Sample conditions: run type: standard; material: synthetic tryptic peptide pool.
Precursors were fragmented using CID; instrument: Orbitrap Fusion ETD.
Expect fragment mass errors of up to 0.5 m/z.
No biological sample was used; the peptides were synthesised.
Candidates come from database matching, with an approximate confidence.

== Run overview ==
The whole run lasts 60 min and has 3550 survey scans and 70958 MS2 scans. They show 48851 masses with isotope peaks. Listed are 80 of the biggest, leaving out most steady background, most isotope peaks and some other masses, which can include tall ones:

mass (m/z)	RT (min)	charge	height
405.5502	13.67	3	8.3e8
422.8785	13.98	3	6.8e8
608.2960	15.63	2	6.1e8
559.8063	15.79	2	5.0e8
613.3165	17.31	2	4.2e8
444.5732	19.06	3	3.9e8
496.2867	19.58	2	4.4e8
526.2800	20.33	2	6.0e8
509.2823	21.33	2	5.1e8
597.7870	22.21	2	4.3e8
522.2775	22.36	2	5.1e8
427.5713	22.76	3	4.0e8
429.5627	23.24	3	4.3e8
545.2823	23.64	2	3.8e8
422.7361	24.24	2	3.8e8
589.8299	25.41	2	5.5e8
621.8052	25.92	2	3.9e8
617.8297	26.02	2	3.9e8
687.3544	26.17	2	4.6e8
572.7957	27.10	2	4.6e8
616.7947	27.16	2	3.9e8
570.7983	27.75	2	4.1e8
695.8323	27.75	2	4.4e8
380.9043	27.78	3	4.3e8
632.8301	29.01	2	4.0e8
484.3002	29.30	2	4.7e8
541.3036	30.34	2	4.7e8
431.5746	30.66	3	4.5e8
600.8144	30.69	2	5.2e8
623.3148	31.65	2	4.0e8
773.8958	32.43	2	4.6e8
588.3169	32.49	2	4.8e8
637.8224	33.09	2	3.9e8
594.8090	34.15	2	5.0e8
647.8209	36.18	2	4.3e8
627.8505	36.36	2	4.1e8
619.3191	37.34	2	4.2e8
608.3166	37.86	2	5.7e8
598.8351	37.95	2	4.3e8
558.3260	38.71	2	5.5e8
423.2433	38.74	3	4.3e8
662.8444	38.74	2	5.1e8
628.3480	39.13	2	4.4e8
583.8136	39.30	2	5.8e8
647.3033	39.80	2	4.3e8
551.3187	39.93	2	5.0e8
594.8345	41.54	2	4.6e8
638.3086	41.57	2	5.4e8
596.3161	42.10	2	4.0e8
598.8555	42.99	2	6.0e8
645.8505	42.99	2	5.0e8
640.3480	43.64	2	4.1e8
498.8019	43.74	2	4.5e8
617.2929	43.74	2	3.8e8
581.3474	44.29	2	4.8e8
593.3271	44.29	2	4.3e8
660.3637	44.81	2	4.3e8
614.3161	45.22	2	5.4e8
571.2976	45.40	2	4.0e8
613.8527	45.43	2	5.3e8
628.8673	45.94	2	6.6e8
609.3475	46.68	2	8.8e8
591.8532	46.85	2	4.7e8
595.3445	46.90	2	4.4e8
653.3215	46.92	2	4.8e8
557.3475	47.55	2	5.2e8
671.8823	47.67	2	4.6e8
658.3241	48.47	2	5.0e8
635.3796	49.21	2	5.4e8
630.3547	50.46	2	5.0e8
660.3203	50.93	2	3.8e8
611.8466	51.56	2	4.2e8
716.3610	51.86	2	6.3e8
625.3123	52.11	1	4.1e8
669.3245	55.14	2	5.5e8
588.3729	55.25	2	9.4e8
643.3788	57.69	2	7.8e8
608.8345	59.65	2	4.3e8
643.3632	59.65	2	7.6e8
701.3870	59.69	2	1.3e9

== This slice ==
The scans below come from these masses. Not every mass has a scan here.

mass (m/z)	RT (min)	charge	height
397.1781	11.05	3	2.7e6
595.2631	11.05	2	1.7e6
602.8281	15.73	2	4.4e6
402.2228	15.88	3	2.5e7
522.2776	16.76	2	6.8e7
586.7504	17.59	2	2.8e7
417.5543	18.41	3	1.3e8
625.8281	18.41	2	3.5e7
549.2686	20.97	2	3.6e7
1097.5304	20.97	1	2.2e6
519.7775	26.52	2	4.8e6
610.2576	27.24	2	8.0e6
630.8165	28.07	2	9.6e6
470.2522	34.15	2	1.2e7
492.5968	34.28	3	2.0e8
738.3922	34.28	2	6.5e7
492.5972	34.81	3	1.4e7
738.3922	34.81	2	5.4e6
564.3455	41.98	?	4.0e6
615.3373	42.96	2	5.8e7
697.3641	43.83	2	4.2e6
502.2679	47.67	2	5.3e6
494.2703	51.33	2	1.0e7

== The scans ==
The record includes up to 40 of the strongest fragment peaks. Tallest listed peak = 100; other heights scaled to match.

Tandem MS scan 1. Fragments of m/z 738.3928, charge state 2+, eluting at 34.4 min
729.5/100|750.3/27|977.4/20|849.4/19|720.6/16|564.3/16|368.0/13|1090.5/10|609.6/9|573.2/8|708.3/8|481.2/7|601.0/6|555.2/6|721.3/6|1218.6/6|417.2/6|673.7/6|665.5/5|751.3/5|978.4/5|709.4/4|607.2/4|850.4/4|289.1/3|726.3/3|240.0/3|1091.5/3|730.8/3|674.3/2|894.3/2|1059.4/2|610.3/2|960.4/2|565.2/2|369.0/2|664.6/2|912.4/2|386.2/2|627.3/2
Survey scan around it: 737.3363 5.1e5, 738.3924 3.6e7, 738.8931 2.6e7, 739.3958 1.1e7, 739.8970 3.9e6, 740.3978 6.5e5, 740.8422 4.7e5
Labelled peaks: {"y2 +NR": 289.1, "y3 +K": 417.2, "y4 +F": 564.3, "y5 +W": 750.3, "y6 +V": 849.4, "y7 +Q": 977.4, "y8 +L": 1090.5, "y9 +Q": 1218.6, "y9^2": 609.6, "y10^2 +Q": 673.7, "b3 +EQQ": 386.2, "b5 +LQ": 627.3, "b6 +V": 726.3, "b7 +W": 912.4, "b8 +F": 1059.4, "y7-17": 960.4, "b2-18": 240.0, "b3-18": 368.0, "b4-18": 481.2, "b6-18": 708.3, "b7-18": 894.3, "parent-18^2": 729.5, "y4 iso1": 565.2, "y5 iso1": 751.3, "y6 iso1": 850.4, "y7 iso1": 978.4, "y8 iso1": 1091.5}
Best candidate: EQQLQVWFKNR 99%

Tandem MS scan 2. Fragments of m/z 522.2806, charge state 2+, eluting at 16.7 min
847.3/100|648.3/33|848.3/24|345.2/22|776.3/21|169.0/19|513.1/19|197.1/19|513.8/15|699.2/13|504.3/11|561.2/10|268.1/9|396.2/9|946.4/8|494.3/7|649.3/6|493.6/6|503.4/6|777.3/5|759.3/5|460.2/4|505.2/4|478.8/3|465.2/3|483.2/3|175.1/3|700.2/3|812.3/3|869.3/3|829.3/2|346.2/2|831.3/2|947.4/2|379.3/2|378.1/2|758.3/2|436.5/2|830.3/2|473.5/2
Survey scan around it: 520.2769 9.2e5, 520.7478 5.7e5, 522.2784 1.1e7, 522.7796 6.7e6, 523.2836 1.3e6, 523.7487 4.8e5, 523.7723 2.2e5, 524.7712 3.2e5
Labelled peaks: {"y1 +R": 175.1, "y3 +GI": 345.2, "y4 +D": 460.2, "y5 +T": 561.2, "y6 +S": 648.3, "y7 +Q": 776.3, "y8 +A": 847.3, "y9 +V": 946.4, "b2 +PV": 197.1, "b3 +A": 268.1, "b4 +Q": 396.2, "b5 +S": 483.2, "b7 +TD": 699.2, "b9 +GI": 869.3, "y7-18": 758.3, "y7-17": 759.3, "y8-18": 829.3, "b4-18": 378.1, "b5-18": 465.2, "a2": 169.0, "parent-18^2": 513.1, "y6 iso1": 649.3, "b7 iso1": 700.2, "y7 iso1": 777.3, "y8 iso1": 848.3, "y9 iso1": 947.4}
Best candidate: PVAQSTDGIR 90%

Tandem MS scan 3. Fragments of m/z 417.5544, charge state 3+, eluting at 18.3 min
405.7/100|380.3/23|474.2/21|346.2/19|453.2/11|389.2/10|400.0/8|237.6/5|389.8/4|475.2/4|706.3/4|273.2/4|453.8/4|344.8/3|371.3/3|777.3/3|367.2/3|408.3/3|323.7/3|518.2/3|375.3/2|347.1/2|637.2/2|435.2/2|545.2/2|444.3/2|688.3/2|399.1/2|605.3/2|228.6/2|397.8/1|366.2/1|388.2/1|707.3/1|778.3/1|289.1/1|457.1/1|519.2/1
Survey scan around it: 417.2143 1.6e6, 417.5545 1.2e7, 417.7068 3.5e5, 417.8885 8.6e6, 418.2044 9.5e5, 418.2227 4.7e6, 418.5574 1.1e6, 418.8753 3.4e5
Labelled peaks: {"y3 +GNR": 346.2, "y4 +Q": 474.2, "y4^2": 237.6, "y5 +A": 545.2, "y5^2": 273.2, "y6^2 +T": 323.7, "y7^2 +S": 367.2, "b4": 518.2, "b5 +S": 605.3, "b6 +T": 706.3, "b7 +A": 777.3, "b7^2": 389.2, "b8^2 +Q": 453.2, "b7-18^2": 380.3, "y4 iso1": 475.2, "b4 iso1": 519.2, "b6 iso1": 707.3, "b7 iso1": 778.3}
Best candidate: KEFLSTAQGNR 99%

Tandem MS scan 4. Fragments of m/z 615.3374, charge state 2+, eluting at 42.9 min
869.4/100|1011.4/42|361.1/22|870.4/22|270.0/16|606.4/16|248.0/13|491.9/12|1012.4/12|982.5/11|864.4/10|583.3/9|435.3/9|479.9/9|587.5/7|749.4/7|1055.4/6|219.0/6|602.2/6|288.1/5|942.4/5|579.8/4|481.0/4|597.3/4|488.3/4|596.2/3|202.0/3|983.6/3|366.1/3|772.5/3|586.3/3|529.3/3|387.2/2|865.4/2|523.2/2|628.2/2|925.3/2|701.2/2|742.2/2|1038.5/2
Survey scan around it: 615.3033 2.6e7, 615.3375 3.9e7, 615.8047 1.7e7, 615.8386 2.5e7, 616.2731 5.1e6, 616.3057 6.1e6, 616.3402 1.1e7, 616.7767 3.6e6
Labelled peaks: {"y2 +LR": 288.1, "y4 +QL": 529.3, "y7 +GVS": 772.5, "y8 +P": 869.4, "y8^2": 435.3, "y9 +L": 982.5, "y9^2": 491.9, "b2 +SC[+57.0215]": 248.0, "b3 +L": 361.1, "b7": 701.2, "b9 +QL": 942.4, "b10 +L": 1055.4, "y2-18": 270.0, "b6-18": 596.2, "b9-17": 925.3, "b10-17": 1038.5, "parent-18^2": 606.4, "y8 iso1": 870.4, "y9 iso1": 983.6}
Best candidate: SC[+57.0215]LPGVSQLLR 99%

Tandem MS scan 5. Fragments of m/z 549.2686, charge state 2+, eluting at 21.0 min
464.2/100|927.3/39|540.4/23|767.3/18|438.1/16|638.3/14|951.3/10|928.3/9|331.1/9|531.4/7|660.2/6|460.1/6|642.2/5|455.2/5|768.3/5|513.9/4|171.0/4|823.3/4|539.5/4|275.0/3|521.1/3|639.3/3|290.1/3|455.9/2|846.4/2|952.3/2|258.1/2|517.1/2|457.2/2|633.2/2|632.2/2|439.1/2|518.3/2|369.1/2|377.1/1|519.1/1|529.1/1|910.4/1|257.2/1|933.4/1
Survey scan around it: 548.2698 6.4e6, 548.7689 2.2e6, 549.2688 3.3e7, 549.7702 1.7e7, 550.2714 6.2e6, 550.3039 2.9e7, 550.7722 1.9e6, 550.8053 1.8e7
Labelled peaks: {"y2 +QK": 275.0, "y3 +Y": 438.1, "y5 +SI": 638.3, "y6 +E": 767.3, "y7 +C[+57.0215]": 927.3, "y7^2": 464.2, "y8^2 +V": 513.9, "b2 +AV": 171.0, "b3 +C[+57.0215]": 331.1, "b4 +E": 460.1, "b6 +SI": 660.2, "b7 +Y": 823.3, "b8 +Q": 951.3, "y2-17": 258.1, "y7-18^2": 455.2, "b5-18": 529.1, "b6-18": 642.2, "b8-18": 933.4, "parent-18^2": 540.4, "y3 iso1": 439.1, "y5 iso1": 639.3, "y6 iso1": 768.3, "y7 iso1": 928.3, "b8 iso1": 952.3}
Best candidate: AVC[+57.0215]ESIYQK 99%

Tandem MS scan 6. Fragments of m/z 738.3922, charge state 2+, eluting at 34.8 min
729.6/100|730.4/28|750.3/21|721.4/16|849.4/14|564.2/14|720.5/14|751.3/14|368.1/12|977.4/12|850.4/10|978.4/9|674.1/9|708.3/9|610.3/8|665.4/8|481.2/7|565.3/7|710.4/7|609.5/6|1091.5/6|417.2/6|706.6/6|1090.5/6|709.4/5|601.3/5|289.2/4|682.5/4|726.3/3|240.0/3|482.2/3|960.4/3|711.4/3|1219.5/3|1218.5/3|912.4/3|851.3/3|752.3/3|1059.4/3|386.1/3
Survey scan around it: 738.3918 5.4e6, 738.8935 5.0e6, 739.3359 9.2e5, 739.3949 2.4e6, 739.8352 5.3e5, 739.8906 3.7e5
The same precursor as scan 1 and at about the same time. Recurring here: that scan's y3, y4, y5, y6, y7, y8, y9 and y10^2.
Labelled peaks: {"y2 +NR": 289.2, "y3 +K": 417.2, "y4 +F": 564.2, "y5 +W": 750.3, "y6 +V": 849.4, "y7 +Q": 977.4, "y8 +L": 1090.5, "y9 +Q": 1218.5, "y10^2 +Q": 674.1, "b3 +EQQ": 386.1, "b6 +LQV": 726.3, "b7 +W": 912.4, "b8 +F": 1059.4, "y7-17": 960.4, "b2-18": 240.0, "b3-18": 368.1, "b4-18": 481.2, "b6-18": 708.3, "y9^2 or b5-17": 610.3, "parent-18^2": 729.6, "y6 iso1": 850.4}
Best candidate: EQQLQVWFKNR 99%

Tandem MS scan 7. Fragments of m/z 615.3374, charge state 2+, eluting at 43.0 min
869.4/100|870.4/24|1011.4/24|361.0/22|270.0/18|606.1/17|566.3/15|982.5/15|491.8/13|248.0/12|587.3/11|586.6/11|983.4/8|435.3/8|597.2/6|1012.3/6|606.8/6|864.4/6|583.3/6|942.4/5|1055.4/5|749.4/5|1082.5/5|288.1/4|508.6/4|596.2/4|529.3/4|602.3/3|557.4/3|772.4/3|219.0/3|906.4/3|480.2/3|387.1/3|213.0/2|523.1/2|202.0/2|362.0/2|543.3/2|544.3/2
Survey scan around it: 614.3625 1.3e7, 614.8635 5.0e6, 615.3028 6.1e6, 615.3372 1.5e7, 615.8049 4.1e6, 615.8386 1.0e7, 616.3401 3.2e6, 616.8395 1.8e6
Same precursor as scan 4 and at about the same time. Shared peaks include scan 4's b10, y2, y4, y7, y8, y8^2, y9 and y9^2.
Labelled peaks: {"y2 +LR": 288.1, "y4 +QL": 529.3, "y7 +GVS": 772.4, "y8 +P": 869.4, "y8^2": 435.3, "y9 +L": 982.5, "y9^2": 491.8, "b2 +SC[+57.0215]": 248.0, "b3 +L": 361.0, "b9": 942.4, "b10 +L": 1055.4, "y2-18": 270.0, "b6-18": 596.2, "parent-18^2": 606.1, "b3 iso1": 362.0, "y8 iso1": 870.4, "y9 iso1": 983.4}
Best candidate: SC[+57.0215]LPGVSQLLR 99%

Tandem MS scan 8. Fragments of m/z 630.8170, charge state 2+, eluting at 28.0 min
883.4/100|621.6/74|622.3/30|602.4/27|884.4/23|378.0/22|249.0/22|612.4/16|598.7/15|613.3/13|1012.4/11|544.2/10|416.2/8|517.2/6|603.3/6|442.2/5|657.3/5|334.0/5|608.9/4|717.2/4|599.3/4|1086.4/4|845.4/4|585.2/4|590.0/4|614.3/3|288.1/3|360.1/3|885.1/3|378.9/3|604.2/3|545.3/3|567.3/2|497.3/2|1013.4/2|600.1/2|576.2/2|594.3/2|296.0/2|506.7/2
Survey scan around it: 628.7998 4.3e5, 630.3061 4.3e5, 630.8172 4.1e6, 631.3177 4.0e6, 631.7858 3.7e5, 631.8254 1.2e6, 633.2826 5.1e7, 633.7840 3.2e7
Labelled peaks: {"y2 +LR": 288.1, "y3 +Q": 416.2, "y4 +Q": 544.2, "y5 +L": 657.3, "y7 +PE": 883.4, "y7^2": 442.2, "y8 +E": 1012.4, "y8^2": 506.7, "b2 +M[+15.9949]T": 249.0, "b3 +E": 378.0, "b5 +PE": 604.2, "b6 +L": 717.2, "b7 +Q": 845.4, "b9 +QL": 1086.4, "b3-18": 360.1, "a5": 576.2, "parent-18^2": 621.6, "b3 iso1": 378.9, "y4 iso1": 545.3, "y7 iso1": 884.4, "y8 iso1": 1013.4}
Best candidate: M[+15.9949]TEPELQQLR 99%

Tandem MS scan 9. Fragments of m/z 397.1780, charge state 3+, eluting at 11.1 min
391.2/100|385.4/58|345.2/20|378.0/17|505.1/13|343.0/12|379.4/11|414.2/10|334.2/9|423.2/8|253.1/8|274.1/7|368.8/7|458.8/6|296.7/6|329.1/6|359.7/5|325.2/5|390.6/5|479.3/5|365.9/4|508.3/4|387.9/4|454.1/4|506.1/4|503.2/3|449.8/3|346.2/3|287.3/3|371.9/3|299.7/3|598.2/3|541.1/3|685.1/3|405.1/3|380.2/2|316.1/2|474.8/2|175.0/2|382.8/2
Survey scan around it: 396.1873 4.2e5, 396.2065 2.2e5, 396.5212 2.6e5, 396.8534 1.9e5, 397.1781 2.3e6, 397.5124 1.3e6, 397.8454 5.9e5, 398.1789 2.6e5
Labelled peaks: {"y1 +R": 175.0, "y2 +V": 274.1, "y3 +A": 345.2, "y4 +C[+57.0215]": 505.1, "y5^2 +S": 296.7, "y6^2 +G": 325.2, "y7^2 +S": 368.8, "b4": 454.1, "b5 +S": 541.1, "b6 +G": 598.2, "b6^2": 299.7, "b7 +S": 685.1, "b7^2": 343.0, "b8^2 +C[+57.0215]": 423.2, "b9^2 +A": 458.8, "b10^2 +V": 508.3, "b7-18^2": 334.2, "b8-18^2": 414.2, "parent-18^3": 391.2, "y4 iso1": 506.1}
Best candidate: C[+57.0215]HGVSGSC[+57.0215]AVR 99%

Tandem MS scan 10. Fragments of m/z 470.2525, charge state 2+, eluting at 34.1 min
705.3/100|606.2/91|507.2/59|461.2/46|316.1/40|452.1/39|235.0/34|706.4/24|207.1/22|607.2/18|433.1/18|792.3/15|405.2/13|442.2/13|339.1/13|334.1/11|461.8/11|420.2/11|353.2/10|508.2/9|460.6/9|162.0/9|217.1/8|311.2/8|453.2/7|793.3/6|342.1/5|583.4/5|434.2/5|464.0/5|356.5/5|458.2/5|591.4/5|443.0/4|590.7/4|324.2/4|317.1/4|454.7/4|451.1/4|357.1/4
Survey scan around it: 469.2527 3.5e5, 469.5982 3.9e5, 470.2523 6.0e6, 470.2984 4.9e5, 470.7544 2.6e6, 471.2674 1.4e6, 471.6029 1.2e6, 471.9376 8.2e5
Labelled peaks: {"y3 +C[+57.0215]LK": 420.2, "y4 +S": 507.2, "y5 +V": 606.2, "y6 +V": 705.3, "y6^2": 353.2, "y7 +S": 792.3, "b2 +FS": 235.0, "b3 +V": 334.1, "b4 +V": 433.1, "b7 +SC[+57.0215]L": 793.3, "b2-18": 217.1, "b3-18": 316.1, "a2": 207.1, "a4": 405.2, "parent-18^2": 461.2, "b4 iso1": 434.2, "y4 iso1": 508.2, "y5 iso1": 607.2, "y6 iso1": 706.4}
Best candidate: FSVVSC[+57.0215]LK 99%

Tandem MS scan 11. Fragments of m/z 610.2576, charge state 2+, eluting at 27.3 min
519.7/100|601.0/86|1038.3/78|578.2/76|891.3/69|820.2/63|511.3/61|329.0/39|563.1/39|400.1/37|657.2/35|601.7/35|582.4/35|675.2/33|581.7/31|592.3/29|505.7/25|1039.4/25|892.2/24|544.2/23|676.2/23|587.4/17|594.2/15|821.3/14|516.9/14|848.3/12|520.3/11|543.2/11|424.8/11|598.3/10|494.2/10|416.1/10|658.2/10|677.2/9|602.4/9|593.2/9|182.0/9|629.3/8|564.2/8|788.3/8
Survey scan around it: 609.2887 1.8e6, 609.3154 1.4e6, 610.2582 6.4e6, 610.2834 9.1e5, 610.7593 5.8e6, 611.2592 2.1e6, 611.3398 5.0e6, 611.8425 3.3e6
Labelled peaks: {"y1 +Y": 182.0, "y2 +M[+15.9949]": 329.0, "y3 +A": 400.1, "y4 +Y": 563.1, "b4": 494.2, "b5 +Y": 657.2, "b6 +Y": 820.2, "b7 +A": 891.3, "b8 +M[+15.9949]": 1038.3, "b8^2": 519.7, "parent-18^2": 601.0, "y4 iso1": 564.2, "b5 iso1": 658.2, "b6 iso1": 821.3, "b7 iso1": 892.2, "b8 iso1": 1039.4}
Best candidate: LHENYYAM[+15.9949]Y 99%

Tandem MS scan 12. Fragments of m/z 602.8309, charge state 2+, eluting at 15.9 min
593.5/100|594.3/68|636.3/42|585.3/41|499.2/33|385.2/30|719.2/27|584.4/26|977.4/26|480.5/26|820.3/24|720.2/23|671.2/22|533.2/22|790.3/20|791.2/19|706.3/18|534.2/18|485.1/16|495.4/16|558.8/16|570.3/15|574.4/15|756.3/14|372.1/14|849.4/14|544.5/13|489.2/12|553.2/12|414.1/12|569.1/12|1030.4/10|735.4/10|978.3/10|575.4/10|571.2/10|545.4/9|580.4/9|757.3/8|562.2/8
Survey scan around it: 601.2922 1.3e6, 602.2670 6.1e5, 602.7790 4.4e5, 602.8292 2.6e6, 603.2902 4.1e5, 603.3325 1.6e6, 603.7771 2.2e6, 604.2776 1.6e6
Labelled peaks: {"y3 +PIR": 385.2, "y4 +N": 499.2, "y5 +H": 636.3, "y6 +V": 735.4, "y7 +N": 849.4, "y8 +Q": 977.4, "y8^2": 489.2, "y9^2 +Q": 553.2, "b5": 569.1, "b6 +H": 706.3, "b7 +N": 820.3, "b9 +PI": 1030.4, "parent-18^2": 593.5, "y8 iso1": 978.3}
Best candidate: VQQNVHNPIR 99%

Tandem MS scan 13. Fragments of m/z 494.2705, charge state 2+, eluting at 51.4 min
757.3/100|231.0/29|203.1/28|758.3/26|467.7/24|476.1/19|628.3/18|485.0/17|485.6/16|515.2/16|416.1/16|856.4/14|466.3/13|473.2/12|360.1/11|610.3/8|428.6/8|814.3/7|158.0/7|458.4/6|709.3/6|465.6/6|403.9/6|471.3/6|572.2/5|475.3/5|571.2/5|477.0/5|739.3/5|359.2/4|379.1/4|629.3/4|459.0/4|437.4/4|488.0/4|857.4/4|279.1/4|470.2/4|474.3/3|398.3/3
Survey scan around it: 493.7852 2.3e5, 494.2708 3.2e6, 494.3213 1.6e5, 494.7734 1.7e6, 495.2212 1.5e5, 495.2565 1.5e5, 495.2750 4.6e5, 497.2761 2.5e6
Labelled peaks: {"y2 +FL": 279.1, "y3 +H": 416.1, "y4 +V": 515.2, "y5 +L": 628.3, "y6 +E": 757.3, "y6^2": 379.1, "b2 +MV": 231.0, "b3 +E": 360.1, "b4 +L": 473.2, "b5 +V": 572.2, "b6 +H": 709.3, "y5-18": 610.3, "y6-18": 739.3, "a2": 203.1, "b7 or y7": 856.4, "parent-18^2": 485.0, "b4 iso1": 474.3, "y5 iso1": 629.3, "y6 iso1": 758.3}
Best candidate: MVELVHFL 99%

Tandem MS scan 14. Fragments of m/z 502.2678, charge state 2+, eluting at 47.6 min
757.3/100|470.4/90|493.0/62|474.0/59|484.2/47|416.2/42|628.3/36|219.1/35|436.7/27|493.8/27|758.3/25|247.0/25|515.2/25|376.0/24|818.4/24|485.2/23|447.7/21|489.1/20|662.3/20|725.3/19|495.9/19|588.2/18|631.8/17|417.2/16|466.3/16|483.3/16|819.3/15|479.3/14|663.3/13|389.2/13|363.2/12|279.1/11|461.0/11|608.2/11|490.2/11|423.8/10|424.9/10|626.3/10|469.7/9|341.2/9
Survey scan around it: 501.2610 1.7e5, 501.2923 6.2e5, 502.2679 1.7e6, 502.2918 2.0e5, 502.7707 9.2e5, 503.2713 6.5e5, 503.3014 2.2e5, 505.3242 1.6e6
Relative to scan 13, the neutral mass is about 15.99 Da heavier. The peaks in common include that scan's y2, y3, y4, y5 and y6. Shifted by that mass: that scan's b2 to 247.0, b3 to 376.0, b4 to 489.1, b5 to 588.2, b6 to 725.3.
Labelled peaks: {"y2 +FL": 279.1, "y3 +H": 416.2, "y4 +V": 515.2, "y5 +L": 628.3, "y6 +E": 757.3, "b2 +M[+15.9949]V": 247.0, "b3 +E": 376.0, "b4 +L": 489.1, "b5 +V": 588.2, "b6 +H": 725.3, "a2": 219.1, "parent-18^2": 493.0, "y3 iso1": 417.2, "y6 iso1": 758.3}
Best candidate: M[+15.9949]VELVHFL 99%

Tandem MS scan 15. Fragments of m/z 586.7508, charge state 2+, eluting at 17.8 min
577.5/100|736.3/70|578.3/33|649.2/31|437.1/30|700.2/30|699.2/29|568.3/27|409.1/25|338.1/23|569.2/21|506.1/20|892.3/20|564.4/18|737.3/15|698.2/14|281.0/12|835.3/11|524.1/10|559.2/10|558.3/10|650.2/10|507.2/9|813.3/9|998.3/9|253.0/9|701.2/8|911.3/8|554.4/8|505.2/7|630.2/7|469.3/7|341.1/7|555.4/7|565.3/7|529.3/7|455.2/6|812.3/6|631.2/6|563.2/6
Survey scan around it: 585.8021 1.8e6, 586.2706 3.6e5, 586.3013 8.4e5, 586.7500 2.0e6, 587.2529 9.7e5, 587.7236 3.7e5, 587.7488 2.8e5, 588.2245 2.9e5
Against scan 9, the neutral mass is about 17.03 Da lighter. Recurring here: that scan's y4. Moved by the same mass: that scan's b4 to 437.1, b5 to 524.1.
Labelled peaks: {"y4": 505.2, "y6 +GS": 649.2, "y7 +S": 736.3, "y8 +V": 835.3, "y9 +G": 892.3, "b2 +C[+39.9949]H": 281.0, "b3 +G": 338.1, "b4 +V": 437.1, "b5 +S": 524.1, "b10": 998.3, "b5-18": 506.1, "b6-18": 563.2, "a2": 253.0, "a4": 409.1, "parent-18^2": 577.5, "y7 iso1": 737.3}
Best candidate: C[+39.9949]HGVSGSC[+57.0215]AVR 75%

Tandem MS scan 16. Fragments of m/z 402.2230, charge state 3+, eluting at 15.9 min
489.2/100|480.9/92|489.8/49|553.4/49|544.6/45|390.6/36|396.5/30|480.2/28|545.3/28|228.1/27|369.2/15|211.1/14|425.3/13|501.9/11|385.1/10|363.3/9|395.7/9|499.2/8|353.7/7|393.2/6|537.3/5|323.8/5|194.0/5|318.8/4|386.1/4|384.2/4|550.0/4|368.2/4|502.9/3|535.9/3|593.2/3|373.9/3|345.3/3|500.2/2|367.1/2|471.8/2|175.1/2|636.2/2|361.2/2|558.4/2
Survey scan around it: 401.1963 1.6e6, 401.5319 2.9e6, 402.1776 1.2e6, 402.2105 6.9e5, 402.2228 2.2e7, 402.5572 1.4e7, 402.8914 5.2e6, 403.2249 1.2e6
Same neutral mass as scan 12, at another charge and at about the same time. The peaks in common include scan 12's y3, y4, y5, y8^2 and y9^2.
Labelled peaks: {"y1 +R": 175.1, "y3 +PI": 385.1, "y4 +N": 499.2, "y5 +H": 636.2, "y5^2": 318.8, "y7^2 +NV": 425.3, "y8^2 +Q": 489.2, "y9^2 +Q": 553.4, "y9^3": 369.2, "b2 +VQ": 228.1, "b6^2": 353.7, "b2-17": 211.1, "parent-18^3": 396.5, "y4 iso1": 500.2}
Best candidate: VQQNVHNPIR 99%

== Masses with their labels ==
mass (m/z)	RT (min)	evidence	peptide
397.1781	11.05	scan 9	C[+57.0215]HGVSGSC[+57.0215]AVR
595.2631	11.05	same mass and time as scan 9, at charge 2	C[+57.0215]HGVSGSC[+57.0215]AVR
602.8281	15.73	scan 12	VQQNVHNPIR
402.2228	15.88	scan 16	VQQNVHNPIR
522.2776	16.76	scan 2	PVAQSTDGIR
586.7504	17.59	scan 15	C[+39.9949]HGVSGSC[+57.0215]AVR (uncertain)
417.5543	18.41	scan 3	KEFLSTAQGNR
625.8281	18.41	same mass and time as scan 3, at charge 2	KEFLSTAQGNR
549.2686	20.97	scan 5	AVC[+57.0215]ESIYQK
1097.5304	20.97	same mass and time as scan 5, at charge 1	AVC[+57.0215]ESIYQK
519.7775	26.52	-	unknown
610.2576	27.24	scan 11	LHENYYAM[+15.9949]Y
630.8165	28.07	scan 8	M[+15.9949]TEPELQQLR
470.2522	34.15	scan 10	FSVVSC[+57.0215]LK
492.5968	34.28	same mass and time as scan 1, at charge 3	EQQLQVWFKNR
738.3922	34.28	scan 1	EQQLQVWFKNR
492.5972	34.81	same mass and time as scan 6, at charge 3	EQQLQVWFKNR
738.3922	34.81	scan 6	EQQLQVWFKNR
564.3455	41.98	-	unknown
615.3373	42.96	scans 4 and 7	SC[+57.0215]LPGVSQLLR
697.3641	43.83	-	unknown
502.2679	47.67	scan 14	M[+15.9949]VELVHFL
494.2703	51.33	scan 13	MVELVHFL